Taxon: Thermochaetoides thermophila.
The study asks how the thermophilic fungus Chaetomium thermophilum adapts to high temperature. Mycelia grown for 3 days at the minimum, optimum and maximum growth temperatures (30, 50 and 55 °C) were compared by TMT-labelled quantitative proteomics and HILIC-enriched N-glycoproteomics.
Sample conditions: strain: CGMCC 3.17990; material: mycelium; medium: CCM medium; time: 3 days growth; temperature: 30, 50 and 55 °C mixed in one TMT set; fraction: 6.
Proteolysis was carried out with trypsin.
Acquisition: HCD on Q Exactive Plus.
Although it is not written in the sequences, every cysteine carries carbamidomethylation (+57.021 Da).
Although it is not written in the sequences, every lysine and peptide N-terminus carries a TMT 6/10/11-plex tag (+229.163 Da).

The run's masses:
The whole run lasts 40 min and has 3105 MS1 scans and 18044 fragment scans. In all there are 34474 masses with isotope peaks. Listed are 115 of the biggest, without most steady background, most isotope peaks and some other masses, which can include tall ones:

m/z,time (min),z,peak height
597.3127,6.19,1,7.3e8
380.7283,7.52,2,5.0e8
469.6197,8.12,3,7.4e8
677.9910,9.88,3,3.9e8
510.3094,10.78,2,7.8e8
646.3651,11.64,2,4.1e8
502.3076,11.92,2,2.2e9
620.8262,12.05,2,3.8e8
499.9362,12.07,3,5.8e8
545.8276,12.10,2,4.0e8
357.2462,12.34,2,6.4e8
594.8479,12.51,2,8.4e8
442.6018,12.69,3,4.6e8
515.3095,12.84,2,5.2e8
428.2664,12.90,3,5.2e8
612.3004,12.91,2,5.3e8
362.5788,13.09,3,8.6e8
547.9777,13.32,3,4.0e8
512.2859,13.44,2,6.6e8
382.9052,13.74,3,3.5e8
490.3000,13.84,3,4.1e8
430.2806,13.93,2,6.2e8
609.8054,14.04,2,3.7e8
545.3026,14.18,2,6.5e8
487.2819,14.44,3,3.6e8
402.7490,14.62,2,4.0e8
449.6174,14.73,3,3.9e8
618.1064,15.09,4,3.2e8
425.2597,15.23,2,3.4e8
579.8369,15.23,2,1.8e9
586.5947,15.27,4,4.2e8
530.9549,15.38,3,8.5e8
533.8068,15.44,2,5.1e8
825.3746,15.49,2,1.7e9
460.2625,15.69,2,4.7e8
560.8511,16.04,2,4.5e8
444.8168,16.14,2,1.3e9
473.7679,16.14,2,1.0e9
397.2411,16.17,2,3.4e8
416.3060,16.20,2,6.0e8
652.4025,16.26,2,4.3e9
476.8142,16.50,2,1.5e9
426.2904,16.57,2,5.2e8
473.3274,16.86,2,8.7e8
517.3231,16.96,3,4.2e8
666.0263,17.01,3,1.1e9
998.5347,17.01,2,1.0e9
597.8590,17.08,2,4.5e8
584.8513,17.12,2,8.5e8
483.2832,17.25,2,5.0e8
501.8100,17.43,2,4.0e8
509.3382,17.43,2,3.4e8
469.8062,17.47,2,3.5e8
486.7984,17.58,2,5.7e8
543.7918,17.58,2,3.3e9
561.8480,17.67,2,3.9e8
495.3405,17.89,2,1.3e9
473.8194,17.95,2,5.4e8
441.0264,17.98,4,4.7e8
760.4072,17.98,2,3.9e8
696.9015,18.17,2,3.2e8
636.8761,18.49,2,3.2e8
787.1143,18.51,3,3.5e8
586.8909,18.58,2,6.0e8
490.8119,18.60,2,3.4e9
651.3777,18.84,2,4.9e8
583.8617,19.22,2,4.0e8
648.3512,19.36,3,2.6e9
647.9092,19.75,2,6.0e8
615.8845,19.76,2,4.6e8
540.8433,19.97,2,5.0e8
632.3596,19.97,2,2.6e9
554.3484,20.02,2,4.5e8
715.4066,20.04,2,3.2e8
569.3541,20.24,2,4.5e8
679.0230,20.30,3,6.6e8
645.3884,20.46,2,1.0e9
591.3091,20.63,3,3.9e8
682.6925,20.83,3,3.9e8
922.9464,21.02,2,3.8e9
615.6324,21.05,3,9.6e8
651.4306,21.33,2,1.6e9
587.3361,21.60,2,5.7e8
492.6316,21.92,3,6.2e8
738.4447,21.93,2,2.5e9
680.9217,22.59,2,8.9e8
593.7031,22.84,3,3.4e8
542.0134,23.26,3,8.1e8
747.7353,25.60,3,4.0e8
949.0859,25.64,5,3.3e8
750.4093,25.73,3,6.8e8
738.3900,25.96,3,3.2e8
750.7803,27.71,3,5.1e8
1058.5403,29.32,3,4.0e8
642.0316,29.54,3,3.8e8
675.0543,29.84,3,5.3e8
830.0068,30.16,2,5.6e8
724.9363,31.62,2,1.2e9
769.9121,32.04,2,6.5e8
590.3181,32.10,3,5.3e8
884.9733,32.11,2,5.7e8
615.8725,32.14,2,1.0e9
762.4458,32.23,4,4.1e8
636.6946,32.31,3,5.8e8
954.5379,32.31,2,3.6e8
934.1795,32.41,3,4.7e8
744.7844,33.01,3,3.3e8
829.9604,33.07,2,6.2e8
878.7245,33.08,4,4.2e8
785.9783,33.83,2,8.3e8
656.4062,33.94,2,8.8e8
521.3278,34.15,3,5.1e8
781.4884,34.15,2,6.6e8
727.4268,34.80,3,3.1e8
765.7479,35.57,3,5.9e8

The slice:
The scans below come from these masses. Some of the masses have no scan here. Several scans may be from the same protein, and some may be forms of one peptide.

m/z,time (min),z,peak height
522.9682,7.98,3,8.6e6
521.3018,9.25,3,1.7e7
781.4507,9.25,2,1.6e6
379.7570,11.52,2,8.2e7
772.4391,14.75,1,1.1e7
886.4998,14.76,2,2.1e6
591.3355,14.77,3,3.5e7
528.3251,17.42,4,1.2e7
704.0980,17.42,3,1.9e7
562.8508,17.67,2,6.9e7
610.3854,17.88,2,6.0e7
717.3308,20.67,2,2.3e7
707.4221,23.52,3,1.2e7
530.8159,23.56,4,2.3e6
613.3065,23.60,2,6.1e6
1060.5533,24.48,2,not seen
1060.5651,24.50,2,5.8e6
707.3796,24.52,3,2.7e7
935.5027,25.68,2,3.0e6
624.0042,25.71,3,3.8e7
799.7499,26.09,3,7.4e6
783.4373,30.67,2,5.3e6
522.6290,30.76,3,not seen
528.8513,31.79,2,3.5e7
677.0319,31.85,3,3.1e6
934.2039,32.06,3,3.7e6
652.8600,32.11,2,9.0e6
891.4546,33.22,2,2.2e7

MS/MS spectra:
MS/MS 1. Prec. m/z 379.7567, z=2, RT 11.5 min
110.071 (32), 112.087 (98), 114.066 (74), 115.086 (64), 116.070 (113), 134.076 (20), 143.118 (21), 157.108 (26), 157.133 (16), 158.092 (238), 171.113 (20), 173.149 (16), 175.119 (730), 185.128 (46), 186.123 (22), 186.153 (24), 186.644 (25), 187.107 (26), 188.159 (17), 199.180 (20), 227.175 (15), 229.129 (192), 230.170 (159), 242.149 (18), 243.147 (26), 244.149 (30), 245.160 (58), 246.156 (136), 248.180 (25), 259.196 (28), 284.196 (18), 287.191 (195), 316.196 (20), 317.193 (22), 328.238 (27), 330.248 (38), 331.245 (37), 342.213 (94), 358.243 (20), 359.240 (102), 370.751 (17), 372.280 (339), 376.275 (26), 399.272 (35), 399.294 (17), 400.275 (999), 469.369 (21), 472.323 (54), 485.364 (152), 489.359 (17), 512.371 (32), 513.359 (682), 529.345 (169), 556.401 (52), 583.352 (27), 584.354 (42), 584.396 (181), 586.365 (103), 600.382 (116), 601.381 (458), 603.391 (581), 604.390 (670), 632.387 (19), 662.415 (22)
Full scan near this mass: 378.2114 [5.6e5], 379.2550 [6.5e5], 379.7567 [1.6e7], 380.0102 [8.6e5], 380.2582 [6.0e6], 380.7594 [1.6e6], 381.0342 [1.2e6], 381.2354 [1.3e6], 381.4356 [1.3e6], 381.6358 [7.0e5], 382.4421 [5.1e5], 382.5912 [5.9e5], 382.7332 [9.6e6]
Sequences that fit: not identified

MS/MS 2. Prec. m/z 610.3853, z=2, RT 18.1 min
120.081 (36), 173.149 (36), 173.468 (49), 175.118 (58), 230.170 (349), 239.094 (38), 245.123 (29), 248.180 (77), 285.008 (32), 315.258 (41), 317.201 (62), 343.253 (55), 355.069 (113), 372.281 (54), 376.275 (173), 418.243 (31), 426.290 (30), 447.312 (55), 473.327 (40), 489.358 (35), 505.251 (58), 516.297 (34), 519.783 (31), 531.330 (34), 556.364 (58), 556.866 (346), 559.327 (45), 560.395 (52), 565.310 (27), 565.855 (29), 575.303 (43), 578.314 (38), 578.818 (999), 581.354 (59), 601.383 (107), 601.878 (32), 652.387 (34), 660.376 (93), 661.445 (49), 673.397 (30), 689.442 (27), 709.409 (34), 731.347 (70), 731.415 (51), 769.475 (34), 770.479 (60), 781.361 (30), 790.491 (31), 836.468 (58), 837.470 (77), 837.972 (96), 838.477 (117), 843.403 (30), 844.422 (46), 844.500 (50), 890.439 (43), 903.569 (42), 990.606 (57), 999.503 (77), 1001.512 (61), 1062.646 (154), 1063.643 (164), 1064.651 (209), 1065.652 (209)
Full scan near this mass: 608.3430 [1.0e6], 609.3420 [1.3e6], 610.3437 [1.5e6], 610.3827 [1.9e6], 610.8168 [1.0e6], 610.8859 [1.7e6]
Sequences that fit:
  SLETAIK	0.95
Protein: 60S ribosomal protein L8 (CTHT_0042550, G0SAJ9, Chaetomium thermophilum)
Fragment assignments:
tag ion: 230.170
b1: 317.201
y1: 376.275
y2: 489.358
a3: 531.330
b3: 559.327
y3: 560.395
precursor-H2O++: 601.383
precursor-NH3++: 601.878
b4: 660.376
y4: 661.445
b5: 731.415
y5: 790.491
b6: 844.500
y6: 903.569

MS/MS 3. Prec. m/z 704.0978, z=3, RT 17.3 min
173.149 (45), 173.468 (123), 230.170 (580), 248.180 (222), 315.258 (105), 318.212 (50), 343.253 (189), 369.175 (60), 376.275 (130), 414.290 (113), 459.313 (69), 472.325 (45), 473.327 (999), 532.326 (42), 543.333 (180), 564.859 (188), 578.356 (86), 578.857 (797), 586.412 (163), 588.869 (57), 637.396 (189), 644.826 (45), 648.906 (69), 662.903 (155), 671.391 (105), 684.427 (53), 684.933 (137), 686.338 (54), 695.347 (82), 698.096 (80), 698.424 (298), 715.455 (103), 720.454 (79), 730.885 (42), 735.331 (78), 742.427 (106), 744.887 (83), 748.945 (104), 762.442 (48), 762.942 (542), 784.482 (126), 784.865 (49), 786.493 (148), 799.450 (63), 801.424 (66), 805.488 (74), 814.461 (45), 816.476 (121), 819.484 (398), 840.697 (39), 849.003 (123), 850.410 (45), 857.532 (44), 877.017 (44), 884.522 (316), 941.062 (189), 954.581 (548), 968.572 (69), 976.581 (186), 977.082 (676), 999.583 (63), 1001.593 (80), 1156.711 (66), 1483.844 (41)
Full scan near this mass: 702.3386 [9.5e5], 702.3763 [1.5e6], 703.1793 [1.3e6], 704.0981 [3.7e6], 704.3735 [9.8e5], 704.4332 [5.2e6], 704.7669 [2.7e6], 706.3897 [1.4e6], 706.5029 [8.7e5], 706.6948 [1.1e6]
Sequences that fit:
  LAEQAGKPAAEIPK	0.99
Protein: Small ribosomal subunit protein mS29 (CTHT_0057250, G0SCH5, Chaetomium thermophilum)
Fragment assignments:
tag ion: 230.170
a1: 315.258
b1: 343.253
int(PAAE): 369.175
y1: 376.275
b2: 414.290
y2: 473.327
b3: 543.333
b7++: 578.857
y3: 586.412
b9++: 662.903
b4: 671.391
y9++: 684.933
precursor-H2O+++: 698.096
b10++: 698.424
y4: 715.455
y10++: 720.454
b5: 742.427
b11++: 762.942
y11++: 784.482
y5: 786.493
b6: 799.450
b12++: 819.484
y12++: 849.003
y6: 857.532
y13++: 884.522
y7: 954.581
b7: 1156.711

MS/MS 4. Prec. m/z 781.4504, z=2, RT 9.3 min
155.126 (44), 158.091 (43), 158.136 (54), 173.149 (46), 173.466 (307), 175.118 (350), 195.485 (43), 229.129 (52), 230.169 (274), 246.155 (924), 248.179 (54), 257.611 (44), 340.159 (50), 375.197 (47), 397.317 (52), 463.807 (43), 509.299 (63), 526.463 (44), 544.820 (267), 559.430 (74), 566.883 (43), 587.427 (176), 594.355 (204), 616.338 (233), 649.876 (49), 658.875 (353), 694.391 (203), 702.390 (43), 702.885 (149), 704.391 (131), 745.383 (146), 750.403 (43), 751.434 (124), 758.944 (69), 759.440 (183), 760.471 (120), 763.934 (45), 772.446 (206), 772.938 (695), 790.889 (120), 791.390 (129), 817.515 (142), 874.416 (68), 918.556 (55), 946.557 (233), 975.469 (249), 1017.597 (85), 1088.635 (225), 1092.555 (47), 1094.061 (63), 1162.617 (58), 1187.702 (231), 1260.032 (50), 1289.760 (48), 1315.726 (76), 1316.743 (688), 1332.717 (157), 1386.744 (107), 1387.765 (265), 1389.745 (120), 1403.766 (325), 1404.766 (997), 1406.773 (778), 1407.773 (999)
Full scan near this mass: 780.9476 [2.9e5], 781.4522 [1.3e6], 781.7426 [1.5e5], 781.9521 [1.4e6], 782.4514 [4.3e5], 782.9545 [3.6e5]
Sequences that fit:
  KTEEAAVEAR	0.99
Protein: Uncharacterized protein (CTHT_0023460, G0S4T5, Chaetomium thermophilum)
Fragment assignments:
y1-NH3: 158.091
y1: 175.118
y2-NH3: 229.129
tag ion: 230.169
y2: 246.155
y3: 375.197
b5++: 509.299
b6++: 544.820
a1: 559.430
b1: 587.427
b7++: 594.355
y6: 616.338
b8-H2O++: 649.876
b8++: 658.875
b9++: 694.391
y7: 745.383
precursor-H2O++: 772.446
precursor-NH3++: 772.938
b3: 817.515
y8: 874.416
b4: 946.557
y9: 975.469
b5: 1017.597
b6: 1088.635
b7: 1187.702
b8: 1316.743
b9: 1387.765

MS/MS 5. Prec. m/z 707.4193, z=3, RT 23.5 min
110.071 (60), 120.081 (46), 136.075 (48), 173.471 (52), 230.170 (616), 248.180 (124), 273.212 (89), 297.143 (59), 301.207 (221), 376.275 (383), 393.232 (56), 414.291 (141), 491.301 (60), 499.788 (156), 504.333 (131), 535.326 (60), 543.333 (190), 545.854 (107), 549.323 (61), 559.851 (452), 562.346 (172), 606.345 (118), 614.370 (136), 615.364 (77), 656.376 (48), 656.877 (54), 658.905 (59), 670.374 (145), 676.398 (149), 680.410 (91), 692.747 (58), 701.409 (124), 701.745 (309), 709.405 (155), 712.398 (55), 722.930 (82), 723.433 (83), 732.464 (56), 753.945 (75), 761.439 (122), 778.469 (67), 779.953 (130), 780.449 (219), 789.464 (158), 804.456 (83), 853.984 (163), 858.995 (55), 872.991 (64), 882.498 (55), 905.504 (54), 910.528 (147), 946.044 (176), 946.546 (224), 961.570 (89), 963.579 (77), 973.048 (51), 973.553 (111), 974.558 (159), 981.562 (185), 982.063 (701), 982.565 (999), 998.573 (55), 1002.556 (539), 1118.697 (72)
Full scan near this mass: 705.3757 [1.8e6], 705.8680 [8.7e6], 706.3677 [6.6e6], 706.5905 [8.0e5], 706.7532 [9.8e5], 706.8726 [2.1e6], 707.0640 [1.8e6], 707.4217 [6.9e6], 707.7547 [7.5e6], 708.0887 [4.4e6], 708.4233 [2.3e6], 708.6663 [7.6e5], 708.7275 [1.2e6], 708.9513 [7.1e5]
Sequences that fit:
  AIEAFKPTQNWK	0.99
Protein: Small ribosomal subunit protein mS29 (CTHT_0057250, G0SCH5, Chaetomium thermophilum)
Fragment assignments:
immonium F: 120.081
tag ion: 230.170
a1: 273.212
b1: 301.207
y1: 376.275
b2: 414.291
b3: 543.333
b6++: 559.851
b4: 614.370
b8++: 658.905
y3: 676.398
y7++: 680.410
precursor-H2O+++: 701.409
precursor-NH3+++: 701.745
b9++: 722.930
b9++ isotope: 723.433
y8++: 753.945
b5: 761.439
b10++: 779.953
b10++ isotope: 780.449
y9++: 789.464
y4: 804.456
y10++: 853.984
b11++: 872.991
y5: 905.504
y11++: 910.528
y6: 1002.556
b6: 1118.697

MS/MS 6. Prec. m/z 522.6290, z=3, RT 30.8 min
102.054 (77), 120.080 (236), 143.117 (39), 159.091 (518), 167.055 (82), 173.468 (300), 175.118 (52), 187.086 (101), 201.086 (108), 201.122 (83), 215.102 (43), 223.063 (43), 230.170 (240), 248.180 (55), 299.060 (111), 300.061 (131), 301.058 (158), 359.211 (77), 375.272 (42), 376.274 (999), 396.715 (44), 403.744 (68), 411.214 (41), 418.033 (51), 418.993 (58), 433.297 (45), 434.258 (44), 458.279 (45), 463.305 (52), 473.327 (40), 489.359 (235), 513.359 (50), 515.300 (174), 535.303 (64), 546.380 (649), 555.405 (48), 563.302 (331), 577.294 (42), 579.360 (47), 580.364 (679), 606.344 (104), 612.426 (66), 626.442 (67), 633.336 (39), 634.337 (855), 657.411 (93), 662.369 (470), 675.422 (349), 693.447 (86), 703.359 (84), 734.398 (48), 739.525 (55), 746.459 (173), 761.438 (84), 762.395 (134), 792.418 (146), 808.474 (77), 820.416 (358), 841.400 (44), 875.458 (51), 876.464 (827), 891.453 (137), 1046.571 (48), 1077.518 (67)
Sequences that fit:
  GFEAWAEGLK	0.99
Protein: Coenzyme Q-binding protein COQ10 START domain-containing protein (CTHT_0014060, G0S1L8, Chaetomium thermophilum)
Fragment assignments:
immonium E: 102.054
immonium F: 120.080
immonium W: 159.091
int(EA): 201.086
tag ion: 230.170
y1: 376.274
b2: 434.258
y2: 489.359
a3: 535.303
y3: 546.380
b3: 563.302
a4: 606.344
b4: 634.337
y4-H2O: 657.411
y4: 675.422
y5: 746.459
a5: 792.418
b5: 820.416
b6: 891.453
b8: 1077.518

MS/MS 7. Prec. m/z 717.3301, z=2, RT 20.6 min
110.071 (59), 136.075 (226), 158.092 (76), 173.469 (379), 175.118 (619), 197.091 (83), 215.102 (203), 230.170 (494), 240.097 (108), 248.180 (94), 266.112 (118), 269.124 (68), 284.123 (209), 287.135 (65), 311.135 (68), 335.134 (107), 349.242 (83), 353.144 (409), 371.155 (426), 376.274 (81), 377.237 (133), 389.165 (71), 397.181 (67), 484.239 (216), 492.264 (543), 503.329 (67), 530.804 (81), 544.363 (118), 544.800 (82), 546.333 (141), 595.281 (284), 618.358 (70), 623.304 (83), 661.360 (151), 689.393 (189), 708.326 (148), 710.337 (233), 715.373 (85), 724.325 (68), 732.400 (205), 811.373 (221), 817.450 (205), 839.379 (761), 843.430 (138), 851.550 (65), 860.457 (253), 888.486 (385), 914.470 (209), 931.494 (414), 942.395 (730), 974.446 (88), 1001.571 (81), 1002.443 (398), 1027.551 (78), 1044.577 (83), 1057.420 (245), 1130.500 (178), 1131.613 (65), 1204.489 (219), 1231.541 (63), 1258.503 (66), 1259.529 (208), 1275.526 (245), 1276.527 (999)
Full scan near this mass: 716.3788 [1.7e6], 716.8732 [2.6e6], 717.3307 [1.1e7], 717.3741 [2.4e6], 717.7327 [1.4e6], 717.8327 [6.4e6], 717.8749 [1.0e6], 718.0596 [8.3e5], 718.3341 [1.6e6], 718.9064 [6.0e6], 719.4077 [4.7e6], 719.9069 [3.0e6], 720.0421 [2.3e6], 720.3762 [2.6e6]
Sequences that fit:
  FDMSEYQER	0.99
Protein: Putative heat shock protein (CTHT_0022720, G0S4G4, Chaetomium thermophilum)
Fragment assignments:
immonium Y: 136.075
y1-NH3: 158.092
y1: 175.118
tag ion: 230.170
y2-NH3: 287.135
a1: 349.242
b1: 377.237
b2: 492.264
y4: 595.281
b3: 623.304
precursor-H2O++: 708.326
b4: 710.337
y5: 724.325
b5: 839.379
y7: 942.395
a6: 974.446
b6: 1002.443
y8: 1057.420
b7: 1130.500

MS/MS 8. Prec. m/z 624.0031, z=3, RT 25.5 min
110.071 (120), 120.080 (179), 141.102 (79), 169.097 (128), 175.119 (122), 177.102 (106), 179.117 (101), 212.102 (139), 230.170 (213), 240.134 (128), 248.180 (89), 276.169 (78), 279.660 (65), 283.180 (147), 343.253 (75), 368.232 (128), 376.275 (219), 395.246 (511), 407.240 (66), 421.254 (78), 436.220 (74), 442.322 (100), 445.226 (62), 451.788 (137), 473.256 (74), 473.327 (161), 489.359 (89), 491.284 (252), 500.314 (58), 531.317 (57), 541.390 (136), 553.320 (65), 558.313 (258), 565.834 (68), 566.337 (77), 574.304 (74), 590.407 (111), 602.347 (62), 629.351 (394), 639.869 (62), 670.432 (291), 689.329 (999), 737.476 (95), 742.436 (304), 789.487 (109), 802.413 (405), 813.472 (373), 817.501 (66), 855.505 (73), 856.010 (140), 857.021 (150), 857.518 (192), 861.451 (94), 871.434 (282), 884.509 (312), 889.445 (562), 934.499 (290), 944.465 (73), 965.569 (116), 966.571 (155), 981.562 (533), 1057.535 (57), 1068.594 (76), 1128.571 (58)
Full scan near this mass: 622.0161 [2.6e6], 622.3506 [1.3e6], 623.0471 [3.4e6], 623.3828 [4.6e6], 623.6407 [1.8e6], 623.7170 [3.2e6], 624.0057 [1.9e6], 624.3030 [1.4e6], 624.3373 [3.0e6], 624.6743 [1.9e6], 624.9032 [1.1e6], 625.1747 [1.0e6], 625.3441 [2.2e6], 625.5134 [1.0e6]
Sequences that fit:
  NETDLSPAALAHFVR	0.99
Protein: Proteasome subunit beta (CTHT_0065060, G0SG52, Chaetomium thermophilum)
Fragment assignments:
immonium H: 110.071
immonium F: 120.080
int(PA-CO): 141.102
int(PA): 169.097
y1: 175.119
tag ion: 230.170
int(PAA): 240.134
y4++: 279.660
y7++: 407.240
y3: 421.254
b2: 473.256
y9++: 491.284
y4: 558.313
b3: 574.304
y5: 629.351
b4: 689.329
y6: 742.436
b5: 802.413
y7: 813.472
a6: 861.451
b6-H2O: 871.434
y8: 884.509
b6: 889.445
y9: 981.562
b8: 1057.535
y10: 1068.594
b9: 1128.571
Probable second peptide in the scan: SKDIPMFTIK, 3+, precursor 623.05. Ions: y1 376.275, y2 489.359, y3 590.407, y4 737.476, b3 789.487, y6 965.569

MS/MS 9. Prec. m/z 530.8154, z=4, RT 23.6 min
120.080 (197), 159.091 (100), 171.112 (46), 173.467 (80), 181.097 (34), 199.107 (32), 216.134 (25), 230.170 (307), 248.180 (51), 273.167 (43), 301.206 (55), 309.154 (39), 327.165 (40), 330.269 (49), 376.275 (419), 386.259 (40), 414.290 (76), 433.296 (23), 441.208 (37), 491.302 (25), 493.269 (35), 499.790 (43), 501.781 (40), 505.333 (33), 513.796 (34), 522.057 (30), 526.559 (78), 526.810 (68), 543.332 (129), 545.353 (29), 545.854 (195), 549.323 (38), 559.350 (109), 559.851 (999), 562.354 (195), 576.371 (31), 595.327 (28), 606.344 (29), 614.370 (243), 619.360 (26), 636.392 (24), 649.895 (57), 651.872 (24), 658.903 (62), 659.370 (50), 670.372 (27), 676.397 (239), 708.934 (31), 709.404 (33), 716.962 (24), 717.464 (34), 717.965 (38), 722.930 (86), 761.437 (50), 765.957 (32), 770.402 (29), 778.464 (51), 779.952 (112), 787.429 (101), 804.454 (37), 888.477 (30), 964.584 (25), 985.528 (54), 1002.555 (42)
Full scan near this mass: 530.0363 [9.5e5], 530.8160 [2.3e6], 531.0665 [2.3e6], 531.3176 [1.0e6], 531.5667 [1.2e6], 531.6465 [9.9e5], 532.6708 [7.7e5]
Same neutral mass as scan 5, at another charge and at about the same time. Recurring here: scan 5's b6++, b8++, b9++, b10++, y1, y3, y4 and y6.
Sequences that fit:
  AIEAFKPTQNWK	0.99
Protein: Small ribosomal subunit protein mS29 (CTHT_0057250, G0SCH5, Chaetomium thermophilum)
Fragment assignments:
immonium F: 120.080
immonium W: 159.091
int(PT-CO): 171.112
int(PT-H2O): 181.097
int(PT): 199.107
tag ion: 230.170
y2-NH3++: 273.167
b1: 301.206
int(PTQ-H2O): 309.154
int(PTQ): 327.165
y1: 376.275
b2: 414.290
int(PTQN): 441.208
y6-NH3++: 493.269
y6++: 501.781
int(FK): 505.333
precursor-NH3++++: 526.559
precursor-NH3++++ isotope: 526.810
b3: 543.332
b6++: 559.851
y2: 562.354
int(AFK): 576.371
b4: 614.370
b8-H2O++: 649.895
b8++: 658.903
y3-NH3: 659.370
y3: 676.397
b9++: 722.930
b5: 761.437
b10++: 779.952
y4-NH3: 787.429
y4: 804.454
y5-NH3: 888.477
y6-NH3: 985.528
y6: 1002.555

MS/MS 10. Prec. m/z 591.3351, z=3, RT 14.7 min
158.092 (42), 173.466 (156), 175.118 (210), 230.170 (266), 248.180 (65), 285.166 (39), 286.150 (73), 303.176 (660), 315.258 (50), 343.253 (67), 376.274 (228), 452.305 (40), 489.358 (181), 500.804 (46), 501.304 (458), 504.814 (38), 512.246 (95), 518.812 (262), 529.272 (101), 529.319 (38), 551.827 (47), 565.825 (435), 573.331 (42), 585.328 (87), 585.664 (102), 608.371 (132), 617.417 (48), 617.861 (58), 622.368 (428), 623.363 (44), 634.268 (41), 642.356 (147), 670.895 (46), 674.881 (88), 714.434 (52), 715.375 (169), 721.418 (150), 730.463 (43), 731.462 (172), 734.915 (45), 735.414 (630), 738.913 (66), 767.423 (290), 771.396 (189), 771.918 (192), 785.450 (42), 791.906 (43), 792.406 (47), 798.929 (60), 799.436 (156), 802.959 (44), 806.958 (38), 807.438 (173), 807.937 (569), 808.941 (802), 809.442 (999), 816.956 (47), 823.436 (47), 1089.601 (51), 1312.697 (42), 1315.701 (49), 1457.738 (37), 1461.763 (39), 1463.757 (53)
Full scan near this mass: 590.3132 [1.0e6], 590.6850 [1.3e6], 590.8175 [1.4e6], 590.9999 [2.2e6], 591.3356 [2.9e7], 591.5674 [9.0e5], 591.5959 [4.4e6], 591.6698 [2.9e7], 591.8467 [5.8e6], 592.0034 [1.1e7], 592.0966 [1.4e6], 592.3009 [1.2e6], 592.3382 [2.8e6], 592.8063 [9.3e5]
Sequences that fit:
  LGEKDELPEQR	0.99
Protein: Nudix hydrolase domain-containing protein (CTHT_0021670, G0S3L3, Chaetomium thermophilum)
Fragment assignments:
y1-NH3: 158.092
y1: 175.118
tag ion: 230.170
y2-H2O: 285.166
y2-NH3: 286.150
y2: 303.176
a1: 315.258
b1: 343.253
b5++: 501.304
y4-NH3: 512.246
y4: 529.272
b3: 529.319
b6++: 565.825
precursor-H2O+++: 585.328
precursor-NH3+++: 585.664
b7++: 622.368
y5: 642.356
b8++: 670.895
y10++: 715.375
b9++: 735.414
y6: 771.396
b10++: 799.436

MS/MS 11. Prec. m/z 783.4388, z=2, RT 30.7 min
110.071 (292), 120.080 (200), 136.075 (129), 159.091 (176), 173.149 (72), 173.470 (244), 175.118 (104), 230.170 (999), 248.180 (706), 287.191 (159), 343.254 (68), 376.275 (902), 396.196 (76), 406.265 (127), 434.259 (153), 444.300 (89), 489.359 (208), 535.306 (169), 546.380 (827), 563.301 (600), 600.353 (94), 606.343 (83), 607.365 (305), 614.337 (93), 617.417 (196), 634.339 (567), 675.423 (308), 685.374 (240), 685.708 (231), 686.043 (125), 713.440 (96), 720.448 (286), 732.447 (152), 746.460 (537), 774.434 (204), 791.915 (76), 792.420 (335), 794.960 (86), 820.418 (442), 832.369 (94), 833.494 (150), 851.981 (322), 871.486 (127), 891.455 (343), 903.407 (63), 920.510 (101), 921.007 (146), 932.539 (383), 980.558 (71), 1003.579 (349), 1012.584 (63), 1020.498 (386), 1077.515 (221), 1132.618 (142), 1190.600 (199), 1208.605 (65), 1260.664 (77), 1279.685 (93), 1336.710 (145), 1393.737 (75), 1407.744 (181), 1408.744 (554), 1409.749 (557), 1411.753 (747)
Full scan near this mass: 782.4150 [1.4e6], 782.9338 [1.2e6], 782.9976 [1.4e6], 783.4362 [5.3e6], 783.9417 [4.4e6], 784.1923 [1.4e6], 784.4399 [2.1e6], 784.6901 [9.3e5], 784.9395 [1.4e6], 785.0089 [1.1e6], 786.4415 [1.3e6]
The same neutral mass as scan 6, in a different charge state and at about the same time. Shared peaks include that scan's b5, b6, b8, y1, y2, y3, y4 and y5.
Sequences that fit:
  GFEAWAEGLK	0.99
Protein: Coenzyme Q-binding protein COQ10 START domain-containing protein (CTHT_0014060, G0S1L8, Chaetomium thermophilum)
Fragment assignments:
immonium F: 120.080
immonium W: 159.091
tag ion: 230.170
b1: 287.191
y1: 376.275
a2: 406.265
b2: 434.259
y2: 489.359
a3: 535.306
y3: 546.380
b3: 563.301
a4: 606.343
b4: 634.339
y4: 675.423
y5: 746.460
precursor-H2O++: 774.434
a5: 792.420
b5: 820.418
b6: 891.455
y6: 932.539
y7: 1003.579
b7: 1020.498
b8: 1077.515
y8: 1132.618
b9: 1190.600
y9: 1279.685

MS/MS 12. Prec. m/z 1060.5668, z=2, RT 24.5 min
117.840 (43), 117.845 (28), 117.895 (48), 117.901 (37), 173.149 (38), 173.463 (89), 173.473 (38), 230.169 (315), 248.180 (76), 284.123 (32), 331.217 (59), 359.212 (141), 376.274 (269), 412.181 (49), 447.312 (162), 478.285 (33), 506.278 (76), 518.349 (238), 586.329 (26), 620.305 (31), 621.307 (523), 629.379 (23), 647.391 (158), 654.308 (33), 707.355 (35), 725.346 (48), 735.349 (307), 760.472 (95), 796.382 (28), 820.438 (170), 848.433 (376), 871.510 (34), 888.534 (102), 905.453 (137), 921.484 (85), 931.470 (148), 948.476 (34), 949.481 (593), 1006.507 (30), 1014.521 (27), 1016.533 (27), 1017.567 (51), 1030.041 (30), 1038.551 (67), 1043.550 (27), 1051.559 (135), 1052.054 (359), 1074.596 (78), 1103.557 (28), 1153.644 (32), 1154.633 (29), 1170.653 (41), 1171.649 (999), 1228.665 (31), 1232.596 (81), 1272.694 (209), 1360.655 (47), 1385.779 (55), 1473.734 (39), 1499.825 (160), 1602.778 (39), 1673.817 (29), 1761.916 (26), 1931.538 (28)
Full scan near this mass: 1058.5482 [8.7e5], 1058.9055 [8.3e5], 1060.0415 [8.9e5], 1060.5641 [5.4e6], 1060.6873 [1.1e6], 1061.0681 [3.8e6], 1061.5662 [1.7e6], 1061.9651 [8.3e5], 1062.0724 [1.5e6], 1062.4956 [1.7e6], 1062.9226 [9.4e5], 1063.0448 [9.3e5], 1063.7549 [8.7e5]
Sequences that fit:
  EFDNLTPGEQLEAAK	0.99
Protein: Calcium-transporting ATPase (CTHT_0054200, G0SBN4, Chaetomium thermophilum)
Fragment assignments:
tag ion: 230.169
int(PGE): 284.123
a1: 331.217
b1: 359.212
y1: 376.274
int(PGEQ): 412.181
y2: 447.312
a2: 478.285
b2: 506.278
y3: 518.349
y9++: 586.329
b3: 621.307
y4-H2O: 629.379
y4: 647.391
int(PGEQLE): 654.308
a4: 707.355
b4: 735.349
y5: 760.472
a5: 820.438
b5: 848.433
y6-NH3: 871.510
y6: 888.534
a6: 921.484
b6-H2O: 931.470
b6: 949.481
y7: 1017.567
precursor-H2O++: 1051.559
precursor-NH3++: 1052.054
y8: 1074.596
b8: 1103.557
y9-H2O: 1153.644
y9: 1171.649
b9: 1232.596
y10: 1272.694
b10: 1360.655
y11: 1385.779
b11: 1473.734
y12: 1499.825
b12: 1602.778
b13: 1673.817
y14: 1761.916

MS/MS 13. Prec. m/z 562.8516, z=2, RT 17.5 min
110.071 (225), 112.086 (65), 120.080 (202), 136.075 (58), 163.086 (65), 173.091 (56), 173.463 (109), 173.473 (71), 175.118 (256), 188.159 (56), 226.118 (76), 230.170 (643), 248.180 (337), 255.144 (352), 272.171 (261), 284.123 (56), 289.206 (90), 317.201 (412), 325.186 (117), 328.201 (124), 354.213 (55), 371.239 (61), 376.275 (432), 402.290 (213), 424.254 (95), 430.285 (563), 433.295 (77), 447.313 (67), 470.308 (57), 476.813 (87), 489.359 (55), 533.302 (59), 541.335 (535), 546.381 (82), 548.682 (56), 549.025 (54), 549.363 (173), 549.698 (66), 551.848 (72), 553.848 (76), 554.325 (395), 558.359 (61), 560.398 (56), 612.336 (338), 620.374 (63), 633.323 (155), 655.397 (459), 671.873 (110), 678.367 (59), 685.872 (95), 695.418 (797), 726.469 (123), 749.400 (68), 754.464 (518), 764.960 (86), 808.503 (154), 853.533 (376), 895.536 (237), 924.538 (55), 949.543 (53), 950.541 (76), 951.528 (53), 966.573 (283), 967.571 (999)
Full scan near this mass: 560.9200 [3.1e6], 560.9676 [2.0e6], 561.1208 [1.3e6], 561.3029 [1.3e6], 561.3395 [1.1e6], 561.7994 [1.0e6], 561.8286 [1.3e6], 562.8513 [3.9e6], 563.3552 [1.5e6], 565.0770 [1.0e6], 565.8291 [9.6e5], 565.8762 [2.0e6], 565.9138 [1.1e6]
Sequences that fit:
  SLPQVVPR	0.99
Protein: Cell wall proline rich protein (CTHT_0057930, G0SCP2, Chaetomium thermophilum)
Fragment assignments:
immonium R-NH3: 112.086
y1: 175.118
tag ion: 230.170
y2-NH3: 255.144
y2: 272.171
a1: 289.206
b1: 317.201
int(PQV): 325.186
y3-NH3: 354.213
y3: 371.239
a2: 402.290
int(PQVV): 424.254
b2: 430.285
y4: 470.308
precursor-H2O++: 553.848
b4: 655.397
y6: 695.418
a5: 726.469
b5: 754.464
y7: 808.503
b6: 853.533

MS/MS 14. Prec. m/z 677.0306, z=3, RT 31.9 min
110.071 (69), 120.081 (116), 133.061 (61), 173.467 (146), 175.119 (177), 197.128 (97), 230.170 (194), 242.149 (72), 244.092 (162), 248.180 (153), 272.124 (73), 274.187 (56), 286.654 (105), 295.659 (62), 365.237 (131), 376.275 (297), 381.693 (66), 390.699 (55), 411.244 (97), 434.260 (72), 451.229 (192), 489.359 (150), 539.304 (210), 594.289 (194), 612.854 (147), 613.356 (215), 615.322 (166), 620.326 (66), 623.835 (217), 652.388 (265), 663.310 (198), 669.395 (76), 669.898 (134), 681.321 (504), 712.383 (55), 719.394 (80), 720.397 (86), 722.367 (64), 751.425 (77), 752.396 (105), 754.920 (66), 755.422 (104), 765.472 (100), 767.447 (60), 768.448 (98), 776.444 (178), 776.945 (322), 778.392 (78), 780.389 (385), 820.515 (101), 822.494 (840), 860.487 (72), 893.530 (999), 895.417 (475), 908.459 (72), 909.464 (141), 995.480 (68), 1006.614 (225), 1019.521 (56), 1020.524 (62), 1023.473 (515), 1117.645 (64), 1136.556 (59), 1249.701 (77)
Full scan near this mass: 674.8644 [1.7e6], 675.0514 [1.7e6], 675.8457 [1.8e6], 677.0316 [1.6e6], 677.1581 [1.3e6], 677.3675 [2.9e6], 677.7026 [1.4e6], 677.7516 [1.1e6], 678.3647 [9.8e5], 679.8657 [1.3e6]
Sequences that fit:
  GFCSVDQLAGLIQHVR	0.99
Protein: Probable beta-glucosidase btgE (CTHT_0059730, G0SEU4, Chaetomium thermophilum)
Fragment assignments:
immonium H: 110.071
immonium F: 120.081
y1: 175.119
tag ion: 230.170
int(QL): 242.149
int(DQ): 244.092
y2: 274.187
y3: 411.244
b2: 434.260
y4: 539.304
b3: 594.289
y5: 652.388
b4-H2O: 663.310
b4: 681.321
a5: 752.396
y6: 765.472
b5: 780.389
y7: 822.494
y8: 893.530
b6: 895.417
a7: 995.480
y9: 1006.614
b7: 1023.473
y10-NH3: 1117.645
b8: 1136.556
y11: 1249.701

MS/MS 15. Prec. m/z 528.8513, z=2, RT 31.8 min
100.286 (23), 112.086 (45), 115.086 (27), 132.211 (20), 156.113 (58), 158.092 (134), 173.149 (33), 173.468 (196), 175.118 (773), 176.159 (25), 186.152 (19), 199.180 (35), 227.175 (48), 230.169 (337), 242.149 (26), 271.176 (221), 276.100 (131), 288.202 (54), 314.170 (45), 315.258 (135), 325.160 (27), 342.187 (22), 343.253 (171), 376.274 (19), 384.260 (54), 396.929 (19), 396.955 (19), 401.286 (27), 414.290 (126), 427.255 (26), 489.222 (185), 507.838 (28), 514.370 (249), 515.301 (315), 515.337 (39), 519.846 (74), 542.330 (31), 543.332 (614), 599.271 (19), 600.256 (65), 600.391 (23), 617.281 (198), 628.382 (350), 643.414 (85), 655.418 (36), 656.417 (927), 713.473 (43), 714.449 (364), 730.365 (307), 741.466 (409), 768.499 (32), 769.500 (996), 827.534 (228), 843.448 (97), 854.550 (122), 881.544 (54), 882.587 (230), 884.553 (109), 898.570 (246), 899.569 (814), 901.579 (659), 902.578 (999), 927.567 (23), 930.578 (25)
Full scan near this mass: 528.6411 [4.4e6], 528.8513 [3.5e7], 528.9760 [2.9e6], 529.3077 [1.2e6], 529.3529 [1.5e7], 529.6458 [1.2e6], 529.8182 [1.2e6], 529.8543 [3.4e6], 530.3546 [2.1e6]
Sequences that fit:
  LAELLLR	0.99
Protein: Calcium-transporting ATPase (CTHT_0054200, G0SBN4, Chaetomium thermophilum)
Fragment assignments:
immonium R-NH3: 112.086
y1-NH3: 158.092
y1: 175.118
int(LL-CO): 199.180
int(LL): 227.175
tag ion: 230.169
y2-NH3: 271.176
y2: 288.202
int(AEL): 314.170
a1: 315.258
b1: 343.253
y3-NH3: 384.260
y3: 401.286
b2: 414.290
int(AELL): 427.255
y4: 514.370
a3: 515.337
precursor-H2O++: 519.846
b3: 543.332
y5: 643.414
b4: 656.417
y6: 714.449
b5: 769.500
b6: 882.587

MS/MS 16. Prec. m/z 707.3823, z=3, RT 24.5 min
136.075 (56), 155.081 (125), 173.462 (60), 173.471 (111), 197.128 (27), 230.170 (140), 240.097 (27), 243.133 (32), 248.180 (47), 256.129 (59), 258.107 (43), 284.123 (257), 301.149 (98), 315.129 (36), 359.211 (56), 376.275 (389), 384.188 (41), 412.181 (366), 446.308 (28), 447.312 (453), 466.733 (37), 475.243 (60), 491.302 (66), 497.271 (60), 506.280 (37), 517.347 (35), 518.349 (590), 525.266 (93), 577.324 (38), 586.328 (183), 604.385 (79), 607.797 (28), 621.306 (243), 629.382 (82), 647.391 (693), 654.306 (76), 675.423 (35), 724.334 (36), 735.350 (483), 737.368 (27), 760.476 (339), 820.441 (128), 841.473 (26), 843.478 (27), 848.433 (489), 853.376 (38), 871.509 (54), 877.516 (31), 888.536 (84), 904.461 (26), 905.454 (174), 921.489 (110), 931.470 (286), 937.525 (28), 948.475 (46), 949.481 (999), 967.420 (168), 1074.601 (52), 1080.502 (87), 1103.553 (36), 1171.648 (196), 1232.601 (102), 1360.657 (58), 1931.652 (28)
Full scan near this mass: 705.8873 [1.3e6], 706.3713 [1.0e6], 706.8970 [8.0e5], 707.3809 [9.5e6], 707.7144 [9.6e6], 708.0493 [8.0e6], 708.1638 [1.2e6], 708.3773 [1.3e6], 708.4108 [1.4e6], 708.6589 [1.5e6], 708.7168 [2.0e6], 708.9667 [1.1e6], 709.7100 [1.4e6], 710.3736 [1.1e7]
The same neutral mass as scan 12, in a different charge state and at about the same time. The peaks in common include scan 12's y2, y3, y4, y5, y6, y8, y9 and y9++.
Sequences that fit:
  EFDNLTPGEQLEAAK	0.99
Protein: Calcium-transporting ATPase (CTHT_0054200, G0SBN4, Chaetomium thermophilum)
Fragment assignments:
int(PG): 155.081
tag ion: 230.170
int(EQ-H2O): 240.097
int(LE): 243.133
int(TPG): 256.129
int(EQ): 258.107
int(PGE): 284.123
int(GEQ): 315.129
b1: 359.211
y1: 376.275
int(PGEQ): 412.181
y2: 447.312
b2: 506.280
y3: 518.349
int(PGEQL): 525.266
y9-H2O++: 577.324
y9++: 586.328
b3: 621.306
y4-H2O: 629.382
y4: 647.391
int(PGEQLE): 654.306
b4: 735.350
y5: 760.476
a5: 820.441
b5: 848.433
y6-NH3: 871.509
y6: 888.536
a6: 921.489
b6-H2O: 931.470
b6: 949.481
y8: 1074.601
b8: 1103.553
y9: 1171.648
b9: 1232.601
b10: 1360.657
Probable second peptide in the scan: TDYDENIYTTAIDK, 3+, precursor 707.36. Ions: y2 491.302, y3 604.385, y4 675.423, b4 724.334, b5 853.376, y6 877.516, b6 967.420, b7 1080.502

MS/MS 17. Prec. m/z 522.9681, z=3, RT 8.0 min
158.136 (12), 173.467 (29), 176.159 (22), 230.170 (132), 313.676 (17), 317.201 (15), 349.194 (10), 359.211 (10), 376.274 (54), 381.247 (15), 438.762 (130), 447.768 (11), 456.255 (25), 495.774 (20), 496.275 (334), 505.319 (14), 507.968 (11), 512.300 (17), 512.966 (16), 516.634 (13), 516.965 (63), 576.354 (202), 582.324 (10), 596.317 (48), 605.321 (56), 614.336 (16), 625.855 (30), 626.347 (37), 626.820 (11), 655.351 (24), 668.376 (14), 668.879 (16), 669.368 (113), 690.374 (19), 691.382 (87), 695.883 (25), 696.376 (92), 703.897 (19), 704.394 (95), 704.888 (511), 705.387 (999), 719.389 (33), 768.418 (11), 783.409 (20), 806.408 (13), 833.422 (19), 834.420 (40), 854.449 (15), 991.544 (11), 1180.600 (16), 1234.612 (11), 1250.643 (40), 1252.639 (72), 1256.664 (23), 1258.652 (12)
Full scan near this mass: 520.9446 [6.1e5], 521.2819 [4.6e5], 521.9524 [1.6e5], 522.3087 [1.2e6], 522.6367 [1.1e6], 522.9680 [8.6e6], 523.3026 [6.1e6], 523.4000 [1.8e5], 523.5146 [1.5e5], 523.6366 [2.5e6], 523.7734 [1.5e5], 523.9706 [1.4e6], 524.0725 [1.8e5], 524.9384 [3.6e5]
Sequences that fit:
  SSKDDAEK	0.99
Protein: Putative Co-chaperone protein (CTHT_0005590, G0RY65, Chaetomium thermophilum)
Fragment assignments:
tag ion: 230.170
b1: 317.201
y1: 376.274
b3++: 381.247
b4++: 438.762
b5++: 496.275
y2: 505.319
precursor-H2O+++: 516.965
y3: 576.354
b7++: 596.317
y7++: 625.855
y4: 691.382
y5: 806.408
b5: 991.544

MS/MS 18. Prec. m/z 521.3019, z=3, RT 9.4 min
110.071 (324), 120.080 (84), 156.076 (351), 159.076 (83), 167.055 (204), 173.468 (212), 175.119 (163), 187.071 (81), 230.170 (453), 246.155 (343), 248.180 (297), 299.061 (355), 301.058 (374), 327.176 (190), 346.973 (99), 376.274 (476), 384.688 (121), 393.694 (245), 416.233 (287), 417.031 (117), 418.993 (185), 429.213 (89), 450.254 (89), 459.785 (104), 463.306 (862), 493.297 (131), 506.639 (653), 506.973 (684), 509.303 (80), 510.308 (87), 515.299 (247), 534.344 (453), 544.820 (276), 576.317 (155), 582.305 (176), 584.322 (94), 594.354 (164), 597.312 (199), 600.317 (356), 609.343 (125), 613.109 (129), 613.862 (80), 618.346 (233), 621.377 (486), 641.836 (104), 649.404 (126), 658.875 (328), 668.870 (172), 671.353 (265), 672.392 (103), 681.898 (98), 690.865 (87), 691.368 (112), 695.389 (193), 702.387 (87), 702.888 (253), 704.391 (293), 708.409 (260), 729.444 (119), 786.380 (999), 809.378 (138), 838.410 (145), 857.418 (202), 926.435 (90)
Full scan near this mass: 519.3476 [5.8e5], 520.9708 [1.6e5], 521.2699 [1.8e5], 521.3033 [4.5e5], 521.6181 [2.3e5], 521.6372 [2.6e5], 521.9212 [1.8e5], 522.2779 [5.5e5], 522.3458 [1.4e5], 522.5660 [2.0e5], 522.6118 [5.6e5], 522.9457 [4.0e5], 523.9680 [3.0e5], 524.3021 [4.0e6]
Same neutral mass as scan 4, in a different charge state and at about the same time. Shared peaks include scan 4's b5++, b6++, b7++, b8++, y1 and y2.
Sequences that fit:
  KTEEAAVEAR	0.90
Protein: Uncharacterized protein (CTHT_0023460, G0S4T5, Chaetomium thermophilum)
Fragment assignments:
y1: 175.119
tag ion: 230.170
y2: 246.155
b5++: 509.303
precursor-H2O+++: 515.299
b6++: 544.820
b7++: 594.354
b8++: 658.875

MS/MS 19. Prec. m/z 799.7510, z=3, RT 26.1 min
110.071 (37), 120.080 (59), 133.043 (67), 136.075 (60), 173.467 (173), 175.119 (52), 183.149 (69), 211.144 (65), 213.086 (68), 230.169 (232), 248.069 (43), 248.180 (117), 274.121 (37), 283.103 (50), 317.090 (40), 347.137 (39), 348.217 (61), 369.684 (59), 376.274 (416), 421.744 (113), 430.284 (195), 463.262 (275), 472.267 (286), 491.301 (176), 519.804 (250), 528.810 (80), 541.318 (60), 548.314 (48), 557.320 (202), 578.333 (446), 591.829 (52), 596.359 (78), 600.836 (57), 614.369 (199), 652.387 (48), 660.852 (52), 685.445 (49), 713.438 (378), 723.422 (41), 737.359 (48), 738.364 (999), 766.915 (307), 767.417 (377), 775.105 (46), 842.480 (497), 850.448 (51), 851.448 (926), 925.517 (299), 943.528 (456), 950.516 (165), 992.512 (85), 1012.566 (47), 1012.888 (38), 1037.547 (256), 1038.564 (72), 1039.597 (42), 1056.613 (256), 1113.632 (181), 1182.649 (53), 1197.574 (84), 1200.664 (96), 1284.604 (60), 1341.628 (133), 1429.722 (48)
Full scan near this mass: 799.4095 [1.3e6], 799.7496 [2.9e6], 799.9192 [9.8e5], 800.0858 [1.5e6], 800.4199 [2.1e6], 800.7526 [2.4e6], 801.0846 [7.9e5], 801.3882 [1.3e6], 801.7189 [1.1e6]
Sequences that fit:
  SLPSVETLGSCSVICSDK	0.99
Protein: Calcium-transporting ATPase (CTHT_0054200, G0SBN4, Chaetomium thermophilum)
Fragment assignments:
immonium C(cam): 133.043
int(LP-CO): 183.149
int(LP): 211.144
tag ion: 230.169
int(SC): 248.069
int(IC): 274.121
int(CSV): 347.137
y4++: 369.684
y1: 376.274
b2: 430.284
y2: 491.301
y3: 578.333
b4-H2O: 596.359
b4: 614.369
a5: 685.445
b5: 713.438
y4: 738.364
b6: 842.480
y5: 851.448
b7-H2O: 925.517
b7: 943.528
y6: 950.516
y7: 1037.547
b8: 1056.613
b9: 1113.632
b10-H2O: 1182.649
y8: 1197.574
b10: 1200.664
y9: 1284.604
y10: 1341.628
b12-H2O: 1429.722

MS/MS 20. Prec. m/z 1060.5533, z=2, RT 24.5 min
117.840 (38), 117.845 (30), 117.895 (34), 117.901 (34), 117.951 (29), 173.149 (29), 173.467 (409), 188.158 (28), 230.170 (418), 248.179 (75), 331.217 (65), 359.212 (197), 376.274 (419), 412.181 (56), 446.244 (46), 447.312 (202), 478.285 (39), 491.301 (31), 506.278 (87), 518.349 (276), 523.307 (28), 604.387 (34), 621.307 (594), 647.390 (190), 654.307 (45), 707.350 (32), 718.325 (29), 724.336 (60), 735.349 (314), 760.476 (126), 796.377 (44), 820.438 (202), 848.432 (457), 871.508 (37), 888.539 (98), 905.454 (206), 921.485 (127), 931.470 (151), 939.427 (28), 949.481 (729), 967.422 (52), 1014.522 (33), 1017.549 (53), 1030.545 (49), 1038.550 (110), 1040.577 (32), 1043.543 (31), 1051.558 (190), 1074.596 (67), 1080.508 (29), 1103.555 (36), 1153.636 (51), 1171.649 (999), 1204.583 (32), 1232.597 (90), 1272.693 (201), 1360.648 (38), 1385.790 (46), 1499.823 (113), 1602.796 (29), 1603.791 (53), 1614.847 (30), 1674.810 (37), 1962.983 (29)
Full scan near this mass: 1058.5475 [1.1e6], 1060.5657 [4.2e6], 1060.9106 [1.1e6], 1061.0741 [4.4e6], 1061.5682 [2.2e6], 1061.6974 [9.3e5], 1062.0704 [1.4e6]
The same precursor as scan 12 and at about the same time. The peaks in common include that scan's y4, y5, y6, y8, y9, y10, y11 and y12.
Sequences that fit:
  EFDNLTPGEQLEAAK	0.90
Protein: Calcium-transporting ATPase (CTHT_0054200, G0SBN4, Chaetomium thermophilum)
Fragment assignments:
tag ion: 230.170
a1: 331.217
b1: 359.212
y1: 376.274
int(PGEQ): 412.181
y2: 447.312
a2: 478.285
b2: 506.278
y3: 518.349
b3: 621.307
y4: 647.390
int(PGEQLE): 654.307
a4: 707.350
b4-NH3: 718.325
b4: 735.349
y5: 760.476
a5: 820.438
b5: 848.432
y6-NH3: 871.508
y6: 888.539
a6: 921.485
b6-H2O: 931.470
b6: 949.481
precursor-H2O++: 1051.558
y8: 1074.596
b8: 1103.555
y9-H2O: 1153.636
y9: 1171.649
b9: 1232.597
y10: 1272.693
b10: 1360.648
y11: 1385.790
y12: 1499.823
y13: 1614.847

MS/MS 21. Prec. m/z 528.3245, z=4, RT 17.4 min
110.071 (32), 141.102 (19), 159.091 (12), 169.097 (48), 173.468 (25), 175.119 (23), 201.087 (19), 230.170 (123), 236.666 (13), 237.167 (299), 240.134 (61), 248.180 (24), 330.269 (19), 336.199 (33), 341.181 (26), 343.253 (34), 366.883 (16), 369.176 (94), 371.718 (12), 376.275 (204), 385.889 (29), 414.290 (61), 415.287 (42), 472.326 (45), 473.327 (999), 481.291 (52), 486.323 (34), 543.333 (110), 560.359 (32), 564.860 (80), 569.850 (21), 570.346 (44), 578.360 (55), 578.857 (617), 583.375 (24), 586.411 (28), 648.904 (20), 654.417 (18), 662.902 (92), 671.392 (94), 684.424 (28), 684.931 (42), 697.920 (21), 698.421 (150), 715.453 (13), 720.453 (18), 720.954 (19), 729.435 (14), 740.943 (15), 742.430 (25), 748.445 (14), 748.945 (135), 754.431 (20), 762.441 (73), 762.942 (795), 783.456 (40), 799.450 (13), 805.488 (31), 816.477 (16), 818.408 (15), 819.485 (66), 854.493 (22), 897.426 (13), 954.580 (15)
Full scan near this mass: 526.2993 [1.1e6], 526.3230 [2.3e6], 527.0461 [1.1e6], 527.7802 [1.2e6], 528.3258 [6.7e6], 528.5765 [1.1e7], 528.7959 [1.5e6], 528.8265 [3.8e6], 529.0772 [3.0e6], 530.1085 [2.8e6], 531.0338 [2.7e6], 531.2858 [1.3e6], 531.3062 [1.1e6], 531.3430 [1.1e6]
The same neutral mass as scan 3, at another charge and at about the same time. The peaks in common include that scan's b12++, y1, y2, y3, y4, y7, y9++ and y10++.
Sequences that fit:
  LAEQAGKPAAEIPK	0.99
Protein: Small ribosomal subunit protein mS29 (CTHT_0057250, G0SCH5, Chaetomium thermophilum)
Fragment assignments:
int(PA-CO): 141.102
int(PA): 169.097
int(AE): 201.087
tag ion: 230.170
y2++: 237.167
int(PAA): 240.134
b1: 343.253
int(PAAE): 369.176
y1: 376.275
b2: 414.290
int(GK): 415.287
y2: 473.327
int(AGK): 486.323
b3: 543.333
b7-H2O++: 569.850
b7-NH3++: 570.346
b7++: 578.857
int(AGKP): 583.375
y3: 586.411
b9++: 662.902
b4: 671.392
y9++: 684.931
b10++: 698.421
y4: 715.453
y10++: 720.453
y10++ isotope: 720.954
b5: 742.430
b11-NH3++: 754.431
b11++: 762.942
b6: 799.450
b12++: 819.485
y7: 954.580

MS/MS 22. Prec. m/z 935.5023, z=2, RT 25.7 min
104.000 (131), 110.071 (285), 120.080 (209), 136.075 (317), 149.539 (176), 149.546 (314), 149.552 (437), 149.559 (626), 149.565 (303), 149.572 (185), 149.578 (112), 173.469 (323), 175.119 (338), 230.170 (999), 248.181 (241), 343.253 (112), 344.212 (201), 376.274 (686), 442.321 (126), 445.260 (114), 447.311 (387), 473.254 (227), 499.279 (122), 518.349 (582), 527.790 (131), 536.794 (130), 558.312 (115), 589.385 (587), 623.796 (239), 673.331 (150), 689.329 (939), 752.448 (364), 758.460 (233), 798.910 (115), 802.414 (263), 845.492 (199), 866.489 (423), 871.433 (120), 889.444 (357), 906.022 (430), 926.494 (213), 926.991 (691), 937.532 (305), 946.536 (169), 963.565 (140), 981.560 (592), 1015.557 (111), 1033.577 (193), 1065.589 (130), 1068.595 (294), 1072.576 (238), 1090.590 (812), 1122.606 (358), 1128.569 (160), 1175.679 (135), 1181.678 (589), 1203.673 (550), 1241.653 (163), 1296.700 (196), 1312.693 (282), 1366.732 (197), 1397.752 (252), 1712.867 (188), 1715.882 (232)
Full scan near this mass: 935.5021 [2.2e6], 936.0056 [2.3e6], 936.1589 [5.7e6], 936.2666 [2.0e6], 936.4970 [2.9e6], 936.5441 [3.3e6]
The same neutral mass as scan 8, at another charge and at about the same time. The peaks in common include that scan's b4, b5, b6, b9, y1, y4, y9 and y10.
Sequences that fit:
  NETDLSPAALAHFVR	0.99
Protein: Proteasome subunit beta (CTHT_0065060, G0SG52, Chaetomium thermophilum)
Fragment assignments:
immonium H: 110.071
immonium F: 120.080
y1: 175.119
tag ion: 230.170
b1: 344.212
a2: 445.260
b2: 473.254
y4: 558.312
b4: 689.329
b13++: 798.910
b5: 802.414
b6-H2O: 871.433
b6: 889.444
precursor-H2O++: 926.494
precursor-NH3++: 926.991
y9: 981.560
y10: 1068.595
b9: 1128.569
y11: 1181.678
b10: 1241.653
y12: 1296.700
b11: 1312.693
y13: 1397.752
Probable second peptide in the scan: IVNTTSTSGIYGNFGQANYAAAK, 3+, precursor 936.16. Ions: y1 376.274, b2 442.321, y2 447.311, y3 518.349, y4 589.385, y5 752.448, b5 758.460, b6 845.492, y6 866.489, y7 937.532, b7 946.536, b8 1033.577, y8 1065.589, b9 1090.590, y9 1122.606, b10 1203.673, b11 1366.732

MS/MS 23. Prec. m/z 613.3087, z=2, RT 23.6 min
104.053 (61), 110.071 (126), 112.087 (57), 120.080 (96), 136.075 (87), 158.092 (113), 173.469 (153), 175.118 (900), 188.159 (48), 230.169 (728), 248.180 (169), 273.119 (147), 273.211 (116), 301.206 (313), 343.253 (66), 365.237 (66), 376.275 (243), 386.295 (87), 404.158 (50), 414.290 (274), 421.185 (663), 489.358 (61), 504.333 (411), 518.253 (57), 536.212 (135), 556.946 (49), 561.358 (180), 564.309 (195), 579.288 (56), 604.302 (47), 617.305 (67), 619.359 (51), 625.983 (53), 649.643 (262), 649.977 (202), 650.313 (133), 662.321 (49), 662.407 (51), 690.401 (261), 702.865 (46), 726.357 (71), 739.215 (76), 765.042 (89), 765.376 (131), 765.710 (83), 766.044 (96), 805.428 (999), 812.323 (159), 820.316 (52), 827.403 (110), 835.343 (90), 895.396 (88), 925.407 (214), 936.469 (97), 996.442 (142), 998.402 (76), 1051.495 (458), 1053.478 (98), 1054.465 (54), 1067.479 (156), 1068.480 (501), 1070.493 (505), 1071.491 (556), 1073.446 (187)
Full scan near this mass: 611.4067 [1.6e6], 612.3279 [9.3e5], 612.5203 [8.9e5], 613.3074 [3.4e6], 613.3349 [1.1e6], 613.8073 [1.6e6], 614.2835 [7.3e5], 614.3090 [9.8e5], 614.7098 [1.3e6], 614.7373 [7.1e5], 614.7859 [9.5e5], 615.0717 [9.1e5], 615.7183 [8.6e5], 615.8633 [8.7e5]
Sequences that fit:
  AIFEDMDR	0.99
Protein: Nucleoporin NDC1 (NDC1, G0S235, Chaetomium thermophilum)
Fragment assignments:
immonium M: 104.053
immonium R-NH3: 112.087
immonium F: 120.080
y1-NH3: 158.092
y1: 175.118
tag ion: 230.169
y2-NH3: 273.119
a1: 273.211
b1: 301.206
a2: 386.295
y3-NH3: 404.158
b2: 414.290
y3: 421.185
y4: 536.212
b3: 561.358
precursor-H2O++: 604.302
a4: 662.407
b4: 690.401
b5: 805.428
y6: 812.323
y7: 925.407
b6: 936.469
b7: 1051.495

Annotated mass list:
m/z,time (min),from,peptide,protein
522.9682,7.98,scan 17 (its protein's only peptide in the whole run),SSKDDAEK,Putative Co-chaperone protein (G0RY65) (rests on one peptide)
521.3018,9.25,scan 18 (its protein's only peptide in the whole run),KTEEAAVEAR,Uncharacterized protein (G0S4T5) (rests on one peptide)
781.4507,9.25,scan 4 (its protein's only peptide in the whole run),KTEEAAVEAR,Uncharacterized protein (G0S4T5) (rests on one peptide)
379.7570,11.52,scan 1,unlabelled,-
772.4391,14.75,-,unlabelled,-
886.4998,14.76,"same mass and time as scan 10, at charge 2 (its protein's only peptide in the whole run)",LGEKDELPEQR,Nudix hydrolase domain-containing protein (G0S3L3) (rests on one peptide)
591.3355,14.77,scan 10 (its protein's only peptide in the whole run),LGEKDELPEQR,Nudix hydrolase domain-containing protein (G0S3L3) (rests on one peptide)
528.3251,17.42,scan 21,LAEQAGKPAAEIPK,Small ribosomal subunit protein mS29 (G0SCH5)
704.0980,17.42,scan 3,LAEQAGKPAAEIPK,Small ribosomal subunit protein mS29 (G0SCH5)
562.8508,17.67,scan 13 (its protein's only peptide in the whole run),SLPQVVPR,Cell wall proline rich protein (G0SCP2) (rests on one peptide)
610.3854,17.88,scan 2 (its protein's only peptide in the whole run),SLETAIK,60S ribosomal protein L8 (G0SAJ9) (rests on one peptide)
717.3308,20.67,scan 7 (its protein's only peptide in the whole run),FDMSEYQER,Putative heat shock protein (G0S4G4) (rests on one peptide)
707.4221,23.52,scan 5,AIEAFKPTQNWK,Small ribosomal subunit protein mS29 (G0SCH5)
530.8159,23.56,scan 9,AIEAFKPTQNWK,Small ribosomal subunit protein mS29 (G0SCH5)
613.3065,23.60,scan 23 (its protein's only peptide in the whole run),AIFEDMDR,NDC1 (rests on one peptide)
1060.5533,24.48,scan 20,EFDNLTPGEQLEAAK,Calcium-transporting ATPase (G0SBN4)
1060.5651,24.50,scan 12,EFDNLTPGEQLEAAK,Calcium-transporting ATPase (G0SBN4)
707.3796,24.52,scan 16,EFDNLTPGEQLEAAK,Calcium-transporting ATPase (G0SBN4)
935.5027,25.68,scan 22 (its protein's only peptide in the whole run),NETDLSPAALAHFVR,Proteasome subunit beta (G0SG52) (rests on one peptide)
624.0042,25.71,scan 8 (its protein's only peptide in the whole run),NETDLSPAALAHFVR,Proteasome subunit beta (G0SG52) (rests on one peptide)
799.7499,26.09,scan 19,SLPSVETLGSCSVICSDK,Calcium-transporting ATPase (G0SBN4)
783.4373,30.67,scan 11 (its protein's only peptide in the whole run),GFEAWAEGLK,Coenzyme Q-binding protein COQ10 START domain-containing protein (G0S1L8) (rests on one peptide)
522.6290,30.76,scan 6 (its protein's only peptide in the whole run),GFEAWAEGLK,Coenzyme Q-binding protein COQ10 START domain-containing protein (G0S1L8) (rests on one peptide)
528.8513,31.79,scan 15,LAELLLR,Calcium-transporting ATPase (G0SBN4)
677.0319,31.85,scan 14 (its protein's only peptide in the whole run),GFCSVDQLAGLIQHVR,Probable beta-glucosidase btgE (G0SEU4) (rests on one peptide)
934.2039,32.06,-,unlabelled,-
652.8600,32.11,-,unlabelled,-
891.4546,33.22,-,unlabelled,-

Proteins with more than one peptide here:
- Scans 3, 5, 9 and 21: 2 peptides of Small ribosomal subunit protein mS29 (CTHT_0057250, G0SCH5, Chaetomium thermophilum). These scans cover residues 145-156 and 395-408 of its 487 residues.
- Scans 12, 15, 16, 19 and 20: 3 peptides of Calcium-transporting ATPase (CTHT_0054200, G0SBN4, Chaetomium thermophilum). These scans cover residues 332-349, 531-537 and 646-660 of its 995 residues.